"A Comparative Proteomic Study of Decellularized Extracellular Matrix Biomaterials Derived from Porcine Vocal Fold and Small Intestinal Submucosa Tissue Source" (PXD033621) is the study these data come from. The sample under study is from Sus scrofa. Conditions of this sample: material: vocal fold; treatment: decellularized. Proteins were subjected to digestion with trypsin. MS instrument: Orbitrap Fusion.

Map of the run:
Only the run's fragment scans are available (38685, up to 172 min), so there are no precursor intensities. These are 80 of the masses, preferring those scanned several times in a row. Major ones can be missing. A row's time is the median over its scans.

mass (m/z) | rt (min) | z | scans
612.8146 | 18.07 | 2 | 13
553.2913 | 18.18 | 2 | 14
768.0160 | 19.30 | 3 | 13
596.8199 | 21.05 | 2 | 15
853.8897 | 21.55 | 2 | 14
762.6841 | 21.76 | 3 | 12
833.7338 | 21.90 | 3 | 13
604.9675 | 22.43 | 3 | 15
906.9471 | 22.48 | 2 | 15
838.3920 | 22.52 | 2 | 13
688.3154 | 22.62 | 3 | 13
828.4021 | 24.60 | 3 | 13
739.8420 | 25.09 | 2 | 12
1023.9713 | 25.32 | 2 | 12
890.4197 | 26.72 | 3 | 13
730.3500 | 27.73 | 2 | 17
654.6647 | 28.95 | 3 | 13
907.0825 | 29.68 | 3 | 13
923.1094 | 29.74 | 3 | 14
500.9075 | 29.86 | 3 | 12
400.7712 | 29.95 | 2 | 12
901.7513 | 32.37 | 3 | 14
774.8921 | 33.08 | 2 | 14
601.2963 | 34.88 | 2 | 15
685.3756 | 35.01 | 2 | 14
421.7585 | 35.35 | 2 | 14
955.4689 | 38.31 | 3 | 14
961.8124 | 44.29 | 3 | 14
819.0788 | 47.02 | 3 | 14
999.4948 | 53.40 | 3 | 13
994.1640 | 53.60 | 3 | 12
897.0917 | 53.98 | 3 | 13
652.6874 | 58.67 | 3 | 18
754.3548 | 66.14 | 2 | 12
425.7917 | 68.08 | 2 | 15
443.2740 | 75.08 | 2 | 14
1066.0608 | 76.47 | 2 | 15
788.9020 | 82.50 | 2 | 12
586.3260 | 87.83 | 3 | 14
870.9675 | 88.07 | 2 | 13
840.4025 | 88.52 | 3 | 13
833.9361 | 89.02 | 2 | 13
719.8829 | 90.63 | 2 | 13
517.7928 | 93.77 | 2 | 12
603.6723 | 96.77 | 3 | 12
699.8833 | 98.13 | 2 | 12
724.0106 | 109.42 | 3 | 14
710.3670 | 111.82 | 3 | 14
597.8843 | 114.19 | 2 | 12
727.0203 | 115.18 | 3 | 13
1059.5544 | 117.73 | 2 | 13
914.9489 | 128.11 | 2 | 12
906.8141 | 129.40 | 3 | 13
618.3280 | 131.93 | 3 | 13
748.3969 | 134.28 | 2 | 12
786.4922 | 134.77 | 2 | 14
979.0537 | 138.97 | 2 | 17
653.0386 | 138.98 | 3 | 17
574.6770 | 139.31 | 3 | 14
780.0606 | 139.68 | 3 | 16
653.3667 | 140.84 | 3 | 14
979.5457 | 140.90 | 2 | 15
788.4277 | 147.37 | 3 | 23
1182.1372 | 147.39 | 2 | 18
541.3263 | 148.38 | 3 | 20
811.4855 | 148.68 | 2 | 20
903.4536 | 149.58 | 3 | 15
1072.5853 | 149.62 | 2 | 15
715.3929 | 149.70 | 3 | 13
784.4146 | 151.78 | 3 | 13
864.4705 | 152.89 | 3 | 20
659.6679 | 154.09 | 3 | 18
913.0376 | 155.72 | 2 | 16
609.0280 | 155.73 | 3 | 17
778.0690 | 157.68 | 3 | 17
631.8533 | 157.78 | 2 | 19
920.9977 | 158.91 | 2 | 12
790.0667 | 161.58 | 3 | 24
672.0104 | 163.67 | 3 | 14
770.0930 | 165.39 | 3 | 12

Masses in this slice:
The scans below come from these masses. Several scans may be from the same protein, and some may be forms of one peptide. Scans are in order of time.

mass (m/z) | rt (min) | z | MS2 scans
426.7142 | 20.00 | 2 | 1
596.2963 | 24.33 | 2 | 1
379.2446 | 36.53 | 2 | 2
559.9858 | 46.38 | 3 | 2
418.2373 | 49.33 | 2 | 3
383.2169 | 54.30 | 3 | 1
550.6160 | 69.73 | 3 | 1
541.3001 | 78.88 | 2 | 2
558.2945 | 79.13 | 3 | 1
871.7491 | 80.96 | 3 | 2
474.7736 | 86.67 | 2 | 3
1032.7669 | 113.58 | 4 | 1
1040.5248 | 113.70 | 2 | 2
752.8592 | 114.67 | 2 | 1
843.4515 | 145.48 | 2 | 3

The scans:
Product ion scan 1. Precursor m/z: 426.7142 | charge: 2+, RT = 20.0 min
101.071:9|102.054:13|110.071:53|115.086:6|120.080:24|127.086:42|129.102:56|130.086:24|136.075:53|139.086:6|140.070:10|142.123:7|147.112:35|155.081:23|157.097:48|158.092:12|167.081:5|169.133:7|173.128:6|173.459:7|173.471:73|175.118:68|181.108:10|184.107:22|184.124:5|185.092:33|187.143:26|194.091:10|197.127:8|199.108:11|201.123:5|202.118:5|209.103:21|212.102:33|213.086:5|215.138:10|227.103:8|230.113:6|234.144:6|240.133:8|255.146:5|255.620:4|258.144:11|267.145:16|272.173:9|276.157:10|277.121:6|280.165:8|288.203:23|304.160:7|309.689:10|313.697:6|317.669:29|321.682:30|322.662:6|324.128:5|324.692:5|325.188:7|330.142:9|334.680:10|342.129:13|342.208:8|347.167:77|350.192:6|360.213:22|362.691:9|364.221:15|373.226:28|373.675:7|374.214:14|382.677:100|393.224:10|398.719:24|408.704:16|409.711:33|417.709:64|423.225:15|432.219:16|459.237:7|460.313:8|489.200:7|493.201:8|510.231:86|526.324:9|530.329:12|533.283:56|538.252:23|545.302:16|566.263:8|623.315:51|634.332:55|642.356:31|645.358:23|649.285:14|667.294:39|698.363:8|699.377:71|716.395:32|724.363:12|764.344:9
Plausible peptides:
#1 QTLYGDR - 0.98
From: Myomesin-3 (MYOM3, A0A287BKL4)
Fragment assignments:
y(1): 175.118
y(3): 347.167
y(4): 510.231
y(4) 2+: 255.620
y(5): 623.315
y(6): 724.363
b(2): 230.113
y(1)-NH3: 158.092
y(3)-NH3: 330.142
y(4)-NH3: 493.201
b(2)-H2O: 212.102
b(2)-NH3: 213.086
b(3)-H2O: 325.188
a(1): 101.071
a(2): 202.118
precursor-H2O 2+: 417.709
Imm-Y: 136.075
Likely also present: HADLEIR (2+), giving b(2) 209.103, y(2) 288.203, b(3) 324.128, y(4) 530.329, y(5) 645.358, y(6) 716.395

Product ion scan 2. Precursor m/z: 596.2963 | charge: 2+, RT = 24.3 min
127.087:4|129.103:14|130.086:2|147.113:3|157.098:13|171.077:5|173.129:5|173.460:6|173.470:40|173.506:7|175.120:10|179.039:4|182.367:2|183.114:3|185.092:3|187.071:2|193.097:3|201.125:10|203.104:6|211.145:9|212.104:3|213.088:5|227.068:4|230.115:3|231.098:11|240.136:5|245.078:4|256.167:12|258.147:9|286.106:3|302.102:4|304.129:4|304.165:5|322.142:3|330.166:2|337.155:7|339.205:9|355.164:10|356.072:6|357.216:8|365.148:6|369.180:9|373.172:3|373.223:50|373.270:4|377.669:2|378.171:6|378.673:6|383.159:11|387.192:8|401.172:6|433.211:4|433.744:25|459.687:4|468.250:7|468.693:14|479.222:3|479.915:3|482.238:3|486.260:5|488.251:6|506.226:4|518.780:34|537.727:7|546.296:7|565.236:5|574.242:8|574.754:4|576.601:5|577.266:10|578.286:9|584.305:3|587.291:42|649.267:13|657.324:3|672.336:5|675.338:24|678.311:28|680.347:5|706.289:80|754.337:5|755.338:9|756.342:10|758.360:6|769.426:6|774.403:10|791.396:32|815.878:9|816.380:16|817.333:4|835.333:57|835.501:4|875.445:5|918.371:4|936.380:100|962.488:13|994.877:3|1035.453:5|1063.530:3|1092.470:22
Plausible peptides:
#1 QTSTVELEER - 0.90
From: Myomesin-3 (MYOM3, A0A287BKL4)
Fragment assignments:
y(1): 175.120
y(2): 304.165
y(3): 433.211
y(4): 546.296
y(5): 675.338
y(6): 774.403
y(7): 875.445
y(8): 962.488
y(9): 1063.530
b(2): 230.115
y(5)-H2O: 657.324
b(2)-H2O: 212.104
b(2)-NH3: 213.088
b(4)-NH3: 401.172
precursor-H2O 2+: 587.291
Likely also present: VGVTEGC[Carboxymethyl]DPTR (2+), giving b(2) 157.098, b(3) 256.167, b(4) 357.216, y(3) 373.223, b(5) 486.260, y(4) 488.251, y(5) 649.267, y(6) 706.289, y(7) 835.333, y(8) 936.380, y(9) 1035.453, y(10) 1092.470

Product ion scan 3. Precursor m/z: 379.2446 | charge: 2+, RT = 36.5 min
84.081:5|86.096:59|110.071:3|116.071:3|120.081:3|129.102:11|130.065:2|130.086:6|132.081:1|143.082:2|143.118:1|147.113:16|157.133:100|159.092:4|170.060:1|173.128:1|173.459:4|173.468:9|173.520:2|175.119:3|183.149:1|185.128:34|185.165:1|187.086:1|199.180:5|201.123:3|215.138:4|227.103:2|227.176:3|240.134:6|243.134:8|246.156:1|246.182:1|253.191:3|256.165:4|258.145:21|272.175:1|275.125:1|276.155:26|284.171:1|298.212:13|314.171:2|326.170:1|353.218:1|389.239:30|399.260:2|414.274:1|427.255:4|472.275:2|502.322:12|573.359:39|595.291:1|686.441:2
Plausible peptides:
#1 ALAIIEK - 0.90
#2 ALALLEK - 0.05
From: Myomesin-3 (MYOM3, A0A287BKL4)
Fragment assignments, assuming the first:
y(1): 147.113
y(2): 276.155
y(3): 389.239
y(4): 502.322
y(5): 573.359
y(6): 686.441
b(2): 185.128
b(3): 256.165
y(1)-H2O: 129.102
y(1)-NH3: 130.086
y(2)-H2O: 258.145
a(2): 157.133
II-CO internal: 199.180
IE-CO internal: 215.138
II internal: 227.176
IE internal: 243.134
LAI internal: 298.212
AIIE internal: 427.255
Imm-K-NH3: 84.081
Imm-L/I: 86.096

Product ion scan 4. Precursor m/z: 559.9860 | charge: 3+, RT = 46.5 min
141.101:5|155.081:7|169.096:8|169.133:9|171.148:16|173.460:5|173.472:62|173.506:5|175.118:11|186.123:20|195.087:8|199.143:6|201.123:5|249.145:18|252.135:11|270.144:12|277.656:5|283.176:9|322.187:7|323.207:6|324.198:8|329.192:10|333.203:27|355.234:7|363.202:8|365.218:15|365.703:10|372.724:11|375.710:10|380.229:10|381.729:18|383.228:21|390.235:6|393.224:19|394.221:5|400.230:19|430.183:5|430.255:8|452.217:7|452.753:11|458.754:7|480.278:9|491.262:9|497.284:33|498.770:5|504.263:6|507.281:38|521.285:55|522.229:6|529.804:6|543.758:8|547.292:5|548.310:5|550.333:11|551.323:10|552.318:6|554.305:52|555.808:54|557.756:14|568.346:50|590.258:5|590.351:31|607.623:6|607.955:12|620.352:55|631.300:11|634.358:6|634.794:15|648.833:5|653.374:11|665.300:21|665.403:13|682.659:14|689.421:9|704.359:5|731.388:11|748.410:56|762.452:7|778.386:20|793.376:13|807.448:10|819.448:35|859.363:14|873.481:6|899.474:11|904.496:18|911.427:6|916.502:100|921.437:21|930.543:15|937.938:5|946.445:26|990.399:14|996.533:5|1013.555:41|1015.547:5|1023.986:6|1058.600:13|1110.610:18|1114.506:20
Plausible peptides:
#1 GKPATLPPPAQVQAFR - 0.99
From: Myomesin-3 (MYOM3, A0A287BKL4)
Fragment assignments:
y(1): 175.118
y(2): 322.187
y(3): 393.224
y(4): 521.285
y(5): 620.352
y(6): 748.410
y(7): 819.448
y(8): 916.502
y(8) 2+: 458.754
y(9): 1013.555
y(9) 2+: 507.281
y(10): 1110.610
y(10) 2+: 555.808
b(2): 186.123
b(3): 283.176
b(6): 568.346
b(7): 665.403
b(7) 2+: 333.203
b(8): 762.452
b(8) 2+: 381.729
b(9) 2+: 430.255
b(10): 930.543
b(11): 1058.600
b(11) 2+: 529.804
y(6)-NH3: 731.388
y(8)-NH3: 899.474
y(9)-NH3: 996.533
y(9)-NH3 2+: 498.770
y(10)-NH3 2+: 547.292
b(2)-NH3: 169.096
b(6)-H2O: 550.333
b(6)-NH3: 551.323
b(7)-H2O 2+: 324.198
b(8)-H2O 2+: 372.724
b(13)-H2O 2+: 634.358
PAT-H2O internal: 252.135
PAT internal: 270.144
PPPA internal: 363.202
PATL internal: 383.228
PATLP internal: 480.278
PPPAQ internal: 491.262

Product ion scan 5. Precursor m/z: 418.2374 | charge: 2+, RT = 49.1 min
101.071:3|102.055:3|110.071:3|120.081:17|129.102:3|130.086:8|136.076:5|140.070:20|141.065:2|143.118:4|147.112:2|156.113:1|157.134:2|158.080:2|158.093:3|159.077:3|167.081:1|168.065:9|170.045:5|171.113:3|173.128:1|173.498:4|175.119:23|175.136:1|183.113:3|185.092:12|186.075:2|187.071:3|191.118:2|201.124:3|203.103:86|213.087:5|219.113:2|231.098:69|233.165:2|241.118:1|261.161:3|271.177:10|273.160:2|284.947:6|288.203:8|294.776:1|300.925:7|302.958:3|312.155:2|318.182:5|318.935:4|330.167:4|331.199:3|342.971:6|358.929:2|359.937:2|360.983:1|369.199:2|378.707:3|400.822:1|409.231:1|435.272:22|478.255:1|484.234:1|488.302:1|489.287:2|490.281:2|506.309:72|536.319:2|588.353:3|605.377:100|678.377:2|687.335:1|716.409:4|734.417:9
Plausible peptides:
#1 TEVAFLR - 0.99
From: Myomesin-3 (MYOM3, A0A287BKL4)
Fragment assignments:
y(1): 175.119
y(2): 288.203
y(3): 435.272
y(4): 506.309
y(5): 605.377
y(6): 734.417
b(2): 231.098
b(3): 330.167
y(1)-NH3: 158.093
y(2)-NH3: 271.177
y(4)-NH3: 489.287
y(5)-NH3: 588.353
y(6)-H2O: 716.409
b(2)-H2O: 213.087
b(3)-H2O: 312.155
a(2): 203.103
precursor-H2O 2+: 409.231
VA-CO internal: 143.118
VA internal: 171.113
AF-CO internal: 191.118
AF internal: 219.113
FL-CO internal: 233.165
FL internal: 261.161
VAF internal: 318.182
Imm-E: 102.055
Imm-F: 120.081

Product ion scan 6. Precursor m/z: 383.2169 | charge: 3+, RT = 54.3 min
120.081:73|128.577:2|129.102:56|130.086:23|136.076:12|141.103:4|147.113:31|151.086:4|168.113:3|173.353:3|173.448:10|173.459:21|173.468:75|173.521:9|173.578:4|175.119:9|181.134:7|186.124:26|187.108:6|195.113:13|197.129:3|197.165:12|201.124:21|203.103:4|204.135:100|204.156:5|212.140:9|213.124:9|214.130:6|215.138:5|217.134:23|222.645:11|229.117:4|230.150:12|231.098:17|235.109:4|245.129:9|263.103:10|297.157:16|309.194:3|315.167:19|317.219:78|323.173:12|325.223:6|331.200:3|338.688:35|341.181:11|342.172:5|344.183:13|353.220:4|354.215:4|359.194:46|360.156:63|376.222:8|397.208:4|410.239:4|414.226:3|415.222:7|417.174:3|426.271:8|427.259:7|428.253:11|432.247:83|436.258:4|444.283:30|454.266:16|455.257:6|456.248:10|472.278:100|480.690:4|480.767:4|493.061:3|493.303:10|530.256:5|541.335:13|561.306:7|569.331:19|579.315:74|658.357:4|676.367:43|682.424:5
Plausible peptides:
#1 KTEIPFDLGK - 0.99
From: Myomesin-3 (MYOM3, A0A287BKL4)
Fragment assignments:
y(1): 147.113
y(2): 204.135
y(3): 317.219
y(4): 432.247
y(5): 579.315
y(6): 676.367
y(6) 2+: 338.688
b(2): 230.150
b(3): 359.194
b(4): 472.278
b(5): 569.331
y(1)-H2O: 129.102
y(1)-NH3: 130.086
y(2)-H2O: 186.124
y(2)-NH3: 187.108
y(4)-NH3: 415.222
y(5)-H2O: 561.306
y(6)-H2O: 658.357
b(2)-H2O: 212.140
b(2)-NH3: 213.124
b(3)-H2O: 341.181
b(4)-H2O: 454.266
a(3): 331.200
a(4): 444.283
a(5): 541.335
DL-CO internal: 201.124
TE-CO internal: 203.103
PF-CO internal: 217.134
DL internal: 229.117
TE internal: 231.098
FD-CO internal: 235.109
PF internal: 245.129
FD internal: 263.103
TEI internal: 344.183
PFD internal: 360.156
Imm-F: 120.081

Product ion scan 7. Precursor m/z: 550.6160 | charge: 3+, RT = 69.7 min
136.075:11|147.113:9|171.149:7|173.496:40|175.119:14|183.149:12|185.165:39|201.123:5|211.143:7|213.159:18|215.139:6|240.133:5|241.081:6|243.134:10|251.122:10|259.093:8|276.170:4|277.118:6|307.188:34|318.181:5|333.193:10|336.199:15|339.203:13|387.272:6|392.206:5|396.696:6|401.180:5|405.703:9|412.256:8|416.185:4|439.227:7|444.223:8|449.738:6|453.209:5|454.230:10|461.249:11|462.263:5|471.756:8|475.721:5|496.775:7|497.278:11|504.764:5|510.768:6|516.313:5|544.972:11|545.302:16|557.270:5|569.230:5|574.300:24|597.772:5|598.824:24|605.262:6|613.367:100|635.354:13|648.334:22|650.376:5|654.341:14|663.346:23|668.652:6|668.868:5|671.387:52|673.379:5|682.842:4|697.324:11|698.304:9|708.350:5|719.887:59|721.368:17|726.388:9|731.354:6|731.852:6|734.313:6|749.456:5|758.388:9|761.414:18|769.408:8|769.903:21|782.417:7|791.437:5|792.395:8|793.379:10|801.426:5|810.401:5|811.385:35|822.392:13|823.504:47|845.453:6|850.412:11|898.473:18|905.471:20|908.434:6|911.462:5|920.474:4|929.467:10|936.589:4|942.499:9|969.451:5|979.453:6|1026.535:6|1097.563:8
Plausible peptides:
#1 KQGPYFEEPLQWK - 0.99
From: Myomesin-3 (MYOM3, A0A287BKL4)
Fragment assignments:
y(1): 147.113
y(2): 333.193
y(3): 461.249
y(5): 671.387
y(5) 2+: 336.199
y(7): 929.467
b(5): 574.300
b(6): 721.368
b(7): 850.412
b(8): 979.453
y(3)-NH3: 444.223
y(6)-H2O: 782.417
y(6)-NH3 2+: 392.206
y(7)-H2O: 911.462
b(2)-NH3: 240.133
b(5)-NH3: 557.270
Imm-Y: 136.075
Likely also present: LVLEVAQHLGESTVR (3+), giving y(1) 175.119, b(2) 213.159, y(6) 648.334, y(7) 761.414, y(8) 898.473, y(9) 1026.535

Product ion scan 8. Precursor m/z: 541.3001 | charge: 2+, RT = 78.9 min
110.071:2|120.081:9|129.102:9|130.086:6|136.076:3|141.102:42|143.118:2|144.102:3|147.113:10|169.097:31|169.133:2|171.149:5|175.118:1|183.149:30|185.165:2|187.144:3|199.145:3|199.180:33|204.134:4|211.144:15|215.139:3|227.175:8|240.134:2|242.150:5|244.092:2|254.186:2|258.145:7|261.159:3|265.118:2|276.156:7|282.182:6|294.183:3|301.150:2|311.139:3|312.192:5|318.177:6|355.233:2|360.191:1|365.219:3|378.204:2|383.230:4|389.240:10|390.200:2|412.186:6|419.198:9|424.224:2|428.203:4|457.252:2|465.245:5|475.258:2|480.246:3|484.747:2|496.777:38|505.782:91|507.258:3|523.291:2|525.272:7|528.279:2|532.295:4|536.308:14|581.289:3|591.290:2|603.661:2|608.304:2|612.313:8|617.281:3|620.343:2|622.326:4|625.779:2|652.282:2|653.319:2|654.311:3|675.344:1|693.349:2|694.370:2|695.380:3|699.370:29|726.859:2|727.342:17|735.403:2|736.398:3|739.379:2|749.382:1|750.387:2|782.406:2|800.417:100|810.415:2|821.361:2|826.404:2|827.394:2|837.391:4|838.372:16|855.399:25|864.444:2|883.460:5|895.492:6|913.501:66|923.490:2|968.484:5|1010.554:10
Plausible peptides:
#1 APLTYFLEK - 0.99
From: Myomesin-3 (MYOM3, A0A287BKL4)
Fragment assignments:
y(1): 147.113
y(2): 276.156
y(3): 389.240
y(4): 536.308
y(5): 699.370
y(6): 800.417
y(7): 913.501
y(7) 2+: 457.252
y(8): 1010.554
y(8) 2+: 505.782
b(2): 169.097
b(3): 282.182
b(4): 383.230
y(1)-H2O: 129.102
y(1)-NH3: 130.086
y(2)-H2O: 258.145
y(6)-H2O: 782.406
y(7)-H2O: 895.492
y(8)-H2O 2+: 496.777
b(4)-H2O: 365.219
b(5)-H2O: 528.279
b(6)-H2O: 675.344
a(2): 141.102
a(3): 254.186
a(4): 355.233
precursor-H2O 2+: 532.295
PL-CO internal: 183.149
LT-CO internal: 187.144
PL internal: 211.144
LT internal: 215.139
FL internal: 261.159
TY internal: 265.118
PLT-H2O internal: 294.183
YF internal: 311.139
PLT internal: 312.192
LTY-H2O internal: 360.191
LTY internal: 378.204
FLE internal: 390.200
TYF internal: 412.186
YFL internal: 424.224
PLTY internal: 475.258
LTYF internal: 525.272
PLTYF internal: 622.326
PLTYFL internal: 735.403
Imm-F: 120.081
Imm-Y: 136.076

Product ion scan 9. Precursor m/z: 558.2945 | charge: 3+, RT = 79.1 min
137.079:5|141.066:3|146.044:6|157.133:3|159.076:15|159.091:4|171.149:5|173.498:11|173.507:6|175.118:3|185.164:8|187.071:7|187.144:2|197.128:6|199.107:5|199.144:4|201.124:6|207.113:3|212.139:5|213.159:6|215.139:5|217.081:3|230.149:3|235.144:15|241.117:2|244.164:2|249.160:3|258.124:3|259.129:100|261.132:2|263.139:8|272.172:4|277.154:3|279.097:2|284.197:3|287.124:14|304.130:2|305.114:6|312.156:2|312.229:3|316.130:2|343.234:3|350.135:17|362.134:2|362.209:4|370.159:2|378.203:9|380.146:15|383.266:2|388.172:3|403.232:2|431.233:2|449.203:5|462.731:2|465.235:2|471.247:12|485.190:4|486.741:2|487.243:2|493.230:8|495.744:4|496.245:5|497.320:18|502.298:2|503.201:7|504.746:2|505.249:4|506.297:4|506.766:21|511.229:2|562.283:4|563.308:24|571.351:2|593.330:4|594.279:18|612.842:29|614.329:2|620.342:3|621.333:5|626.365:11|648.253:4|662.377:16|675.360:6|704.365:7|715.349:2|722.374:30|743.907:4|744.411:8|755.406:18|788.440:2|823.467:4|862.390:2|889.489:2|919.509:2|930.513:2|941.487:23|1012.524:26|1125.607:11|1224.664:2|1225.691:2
Plausible peptides:
#1 DAYVVLAWEEPKPR - 0.99
From: Myomesin-3 (MYOM3, A0A287BKL4)
Fragment assignments:
y(1): 175.118
y(2): 272.172
y(4): 497.320
y(5): 626.365
y(6): 755.406
y(6) 2+: 378.203
y(7): 941.487
y(7) 2+: 471.247
y(8): 1012.524
y(8) 2+: 506.766
y(9): 1125.607
y(9) 2+: 563.308
y(10): 1224.664
y(10) 2+: 612.842
y(11) 2+: 662.377
y(12) 2+: 743.907
b(2): 187.071
b(3): 350.135
b(4): 449.203
y(7)-NH3 2+: 462.731
a(2): 159.076
VLA internal: 284.197
VVL internal: 312.229
YVV internal: 362.209
VVLA internal: 383.266
Imm-W: 159.091

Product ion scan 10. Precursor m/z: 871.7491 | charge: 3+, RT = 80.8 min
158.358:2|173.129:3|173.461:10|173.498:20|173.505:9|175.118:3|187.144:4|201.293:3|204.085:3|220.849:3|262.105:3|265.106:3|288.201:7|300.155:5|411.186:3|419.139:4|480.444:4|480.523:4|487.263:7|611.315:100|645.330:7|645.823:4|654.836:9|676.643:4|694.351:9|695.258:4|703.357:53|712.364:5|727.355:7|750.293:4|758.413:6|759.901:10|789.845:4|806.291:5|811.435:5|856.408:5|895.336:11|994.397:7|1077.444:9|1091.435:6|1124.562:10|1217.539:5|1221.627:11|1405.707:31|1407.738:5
Plausible peptides:
#1 STDDFEEAVTIPSPPTDVHASEIR - 0.99
From: Myomesin-3 (MYOM3, A0A287BKL4)
Fragment assignments:
y(1): 175.118
y(2): 288.201
y(6): 712.364
y(7): 811.435
y(10): 1124.562
y(11): 1221.627
y(11) 2+: 611.315
y(12) 2+: 654.836
y(13): 1405.707
y(13) 2+: 703.357
y(14) 2+: 759.901
b(4): 419.139
b(6): 695.258
b(8): 895.336
b(9): 994.397
y(6)-H2O: 694.351
y(12)-H2O 2+: 645.823
b(7)-H2O: 806.291
b(10)-H2O: 1077.444
EAV internal: 300.155
PPTD internal: 411.186

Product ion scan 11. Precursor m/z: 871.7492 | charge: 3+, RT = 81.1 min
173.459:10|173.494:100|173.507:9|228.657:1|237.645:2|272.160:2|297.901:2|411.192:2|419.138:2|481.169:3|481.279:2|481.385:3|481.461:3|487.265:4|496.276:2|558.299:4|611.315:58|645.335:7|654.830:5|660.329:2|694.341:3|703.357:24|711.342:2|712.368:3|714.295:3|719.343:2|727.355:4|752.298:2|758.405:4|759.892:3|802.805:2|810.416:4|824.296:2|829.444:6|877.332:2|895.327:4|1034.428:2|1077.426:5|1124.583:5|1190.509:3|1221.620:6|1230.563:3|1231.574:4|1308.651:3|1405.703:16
Same precursor as scan 10 and at about the same time. The peaks in common include scan 10's y(6), y(10), y(11), y(11) 2+, y(12) 2+, y(13), y(13) 2+ and y(14) 2+.
Plausible peptides:
#1 STDDFEEAVTIPSPPTDVHASEIR - 0.90
From: Myomesin-3 (MYOM3, A0A287BKL4)
Fragment assignments:
y(6): 712.368
y(10): 1124.583
y(11): 1221.620
y(11) 2+: 611.315
y(12): 1308.651
y(12) 2+: 654.830
y(13): 1405.703
y(13) 2+: 703.357
y(14) 2+: 759.892
y(15) 2+: 810.416
b(4): 419.138
b(7): 824.296
b(8): 895.327
y(13)-H2O 2+: 694.341
b(8)-H2O: 877.332
b(10)-H2O: 1077.426
b(11)-H2O: 1190.509
AVT internal: 272.160

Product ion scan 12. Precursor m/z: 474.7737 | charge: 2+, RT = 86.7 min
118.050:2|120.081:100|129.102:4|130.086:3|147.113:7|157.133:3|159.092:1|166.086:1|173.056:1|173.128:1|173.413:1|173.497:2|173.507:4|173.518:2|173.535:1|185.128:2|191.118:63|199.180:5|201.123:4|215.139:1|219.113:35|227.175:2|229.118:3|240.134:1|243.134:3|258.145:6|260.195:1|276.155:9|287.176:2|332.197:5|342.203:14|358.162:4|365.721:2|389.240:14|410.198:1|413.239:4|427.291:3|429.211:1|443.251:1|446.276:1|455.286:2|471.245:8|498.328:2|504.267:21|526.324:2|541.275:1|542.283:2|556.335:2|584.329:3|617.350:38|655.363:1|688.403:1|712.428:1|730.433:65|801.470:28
Plausible peptides:
#1 FALLDLEK - 0.99
From: Myomesin-3 (MYOM3, A0A287BKL4)
Fragment assignments:
y(1): 147.113
y(2): 276.155
y(3): 389.240
y(4): 504.267
y(5): 617.350
y(6): 730.433
y(6) 2+: 365.721
y(7): 801.470
b(2): 219.113
b(3): 332.197
y(1)-H2O: 129.102
y(1)-NH3: 130.086
y(2)-H2O: 258.145
y(6)-H2O: 712.428
a(2): 191.118
AL-CO internal: 157.133
AL internal: 185.128
LL-CO internal: 199.180
LD-CO internal: 201.123
LE-CO internal: 215.139
LL internal: 227.175
LD internal: 229.118
LE internal: 243.134
LLD internal: 342.203
DLE internal: 358.162
ALLD internal: 413.239
LLDL internal: 455.286
LDLE internal: 471.245
Imm-F: 120.081

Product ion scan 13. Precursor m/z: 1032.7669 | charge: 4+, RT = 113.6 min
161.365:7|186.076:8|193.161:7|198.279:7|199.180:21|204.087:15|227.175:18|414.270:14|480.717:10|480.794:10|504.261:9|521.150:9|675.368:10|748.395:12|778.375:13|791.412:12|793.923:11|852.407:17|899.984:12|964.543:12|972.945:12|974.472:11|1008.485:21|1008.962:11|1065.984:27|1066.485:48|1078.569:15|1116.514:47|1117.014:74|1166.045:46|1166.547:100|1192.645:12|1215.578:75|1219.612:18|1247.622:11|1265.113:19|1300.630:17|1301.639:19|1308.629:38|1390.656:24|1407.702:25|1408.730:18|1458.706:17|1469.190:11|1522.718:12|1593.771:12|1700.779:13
Plausible peptides:
#1 IILKDPGPEDLGTYSVVVTDADEEISASHTLTQEELDK - 0.90
From: Myomesin-3 (MYOM3, A0A287BKL4)
Fragment assignments:
y(4): 504.261
y(11): 1300.630
y(13): 1458.706
y(17) 2+: 972.945
y(18) 2+: 1008.485
y(19) 2+: 1065.984
y(20) 2+: 1116.514
y(21) 2+: 1166.045
y(22) 2+: 1215.578
y(23) 2+: 1265.113
y(24) 2+: 1308.629
y(27) 2+: 1469.190
b(2): 227.175
b(10): 1078.569
b(13) 2+: 675.368
b(14)-NH3 2+: 748.395
b(15)-H2O 2+: 791.412
a(2): 199.180
y(19) 2+ M+1: 1066.485
y(20) 2+ M+1: 1117.014
y(21) 2+ M+1: 1166.547
y(11) M+1: 1301.639

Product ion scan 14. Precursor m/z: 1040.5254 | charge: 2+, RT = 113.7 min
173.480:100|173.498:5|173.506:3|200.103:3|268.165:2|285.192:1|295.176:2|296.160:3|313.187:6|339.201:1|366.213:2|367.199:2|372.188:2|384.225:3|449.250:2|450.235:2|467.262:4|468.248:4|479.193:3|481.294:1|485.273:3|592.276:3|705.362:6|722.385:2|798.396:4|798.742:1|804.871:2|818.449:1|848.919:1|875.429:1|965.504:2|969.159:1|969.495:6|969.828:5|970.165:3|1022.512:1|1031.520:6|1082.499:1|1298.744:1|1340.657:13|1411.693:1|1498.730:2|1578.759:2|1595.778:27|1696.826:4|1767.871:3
Plausible peptides:
#1 QALATPSAPYDFILLNC[Carboxymethyl]GK - 0.99
From: Myomesin-3 (MYOM3, A0A287BKL4)
Fragment assignments:
y(4): 479.193
y(5): 592.276
y(6): 705.362
y(7): 818.449
y(8): 965.504
y(11): 1340.657
y(12): 1411.693
y(13): 1498.730
y(14): 1595.778
y(14) 2+: 798.396
y(15): 1696.826
y(15) 2+: 848.919
y(16): 1767.871
b(2): 200.103
b(3): 313.187
b(4): 384.225
b(5): 485.273
y(14)-NH3: 1578.759
y(16)-H2O 2+: 875.429
b(3)-H2O: 295.176
b(3)-NH3: 296.160
b(4)-H2O: 366.213
b(4)-NH3: 367.199
b(5)-H2O: 467.262
b(5)-NH3: 468.248
b(8)-H2O: 722.385
a(3): 285.192
precursor-H2O 2+: 1031.520

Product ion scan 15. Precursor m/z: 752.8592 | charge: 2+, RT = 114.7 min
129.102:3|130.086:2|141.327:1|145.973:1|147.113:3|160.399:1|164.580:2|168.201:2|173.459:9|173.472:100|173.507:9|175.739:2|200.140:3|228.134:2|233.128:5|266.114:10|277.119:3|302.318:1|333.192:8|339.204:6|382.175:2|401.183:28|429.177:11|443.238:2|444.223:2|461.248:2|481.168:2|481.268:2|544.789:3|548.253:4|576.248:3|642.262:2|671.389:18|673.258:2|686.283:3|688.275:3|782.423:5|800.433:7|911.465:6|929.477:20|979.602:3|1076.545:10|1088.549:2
Compared with scan 7, the neutral mass is about 145.12 Da lighter. Shared peaks include that scan's y(1), y(2), y(3), y(5) and y(7). Shifted by that mass: scan 7's b(5) to 429.177 (b(4) here), b(6) to 576.248 (b(5) here).
Plausible peptides:
#1 [Gln->pyro-Glu]-QGPYFEEPLQWK - 0.99
From: Myomesin-3 (MYOM3, A0A287BKL4)
Fragment assignments:
y(1): 147.113
y(2): 333.192
y(3): 461.248
y(5): 671.389
y(6): 800.433
y(7): 929.477
y(8): 1076.545
b(3): 266.114
b(4): 429.177
b(5): 576.248
y(1)-H2O: 129.102
y(1)-NH3: 130.086
y(3)-H2O: 443.238
y(3)-NH3: 444.223
y(6)-H2O: 782.423
y(7)-H2O: 911.465
a(4): 401.183
a(5): 548.253
PLQ internal: 339.204

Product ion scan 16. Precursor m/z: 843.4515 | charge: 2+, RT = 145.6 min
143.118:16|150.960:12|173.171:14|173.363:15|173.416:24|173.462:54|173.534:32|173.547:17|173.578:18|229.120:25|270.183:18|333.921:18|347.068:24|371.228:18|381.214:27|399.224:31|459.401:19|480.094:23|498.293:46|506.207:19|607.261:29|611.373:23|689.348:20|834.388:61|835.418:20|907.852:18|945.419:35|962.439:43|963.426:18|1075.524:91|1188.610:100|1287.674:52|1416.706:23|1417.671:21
Plausible peptides:
#1 GLVEVIIQNLTEDDK - 0.99
From: Myomesin-3 (MYOM3, A0A287BKL4)
Fragment assignments:
y(4): 506.207
y(5): 607.261
y(7): 834.388
y(8): 962.439
y(9): 1075.524
y(10): 1188.610
y(11): 1287.674
y(12): 1416.706
b(3): 270.183
b(4): 399.224
b(5): 498.293
b(6): 611.373
y(8)-NH3: 945.419
b(4)-H2O: 381.214
a(2): 143.118
a(4): 371.228
VE internal: 229.120

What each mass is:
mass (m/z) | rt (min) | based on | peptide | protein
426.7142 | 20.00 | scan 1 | QTLYGDR | MYOM3
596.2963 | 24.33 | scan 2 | QTSTVELEER | MYOM3
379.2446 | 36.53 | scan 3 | ALAIIEK | MYOM3
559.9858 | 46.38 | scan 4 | GKPATLPPPAQVQAFR | MYOM3
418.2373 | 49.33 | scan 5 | TEVAFLR | MYOM3
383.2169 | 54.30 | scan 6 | KTEIPFDLGK | MYOM3
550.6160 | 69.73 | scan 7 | KQGPYFEEPLQWK | MYOM3
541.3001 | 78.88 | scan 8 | APLTYFLEK | MYOM3
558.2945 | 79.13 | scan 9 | DAYVVLAWEEPKPR | MYOM3
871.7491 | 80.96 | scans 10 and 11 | STDDFEEAVTIPSPPTDVHASEIR | MYOM3
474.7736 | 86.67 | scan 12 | FALLDLEK | MYOM3
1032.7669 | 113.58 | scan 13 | IILKDPGPEDLGTYSVVVTDADEEISASHTLTQEELDK | MYOM3
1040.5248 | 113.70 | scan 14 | QALATPSAPYDFILLNC[Carboxymethyl]GK | MYOM3
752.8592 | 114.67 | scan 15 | [Gln->pyro-Glu]-QGPYFEEPLQWK | MYOM3
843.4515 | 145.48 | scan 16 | GLVEVIIQNLTEDDK | MYOM3

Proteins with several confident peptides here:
- Scans 1, 2, 3, 4, 5, 6, 7, 8, 9, 10, 11, 12, 13, 14, 15 and 16: 15 peptides of Myomesin-3 (MYOM3, A0A287BKL4). These scans cover residues 88-97, 111-117, 321-327, 477-486, 491-528, 531-539, 561-568, 598-613, 697-715, 958-995, 1063-1077, 1119-1131 and 1327-1333 of its 1438 residues.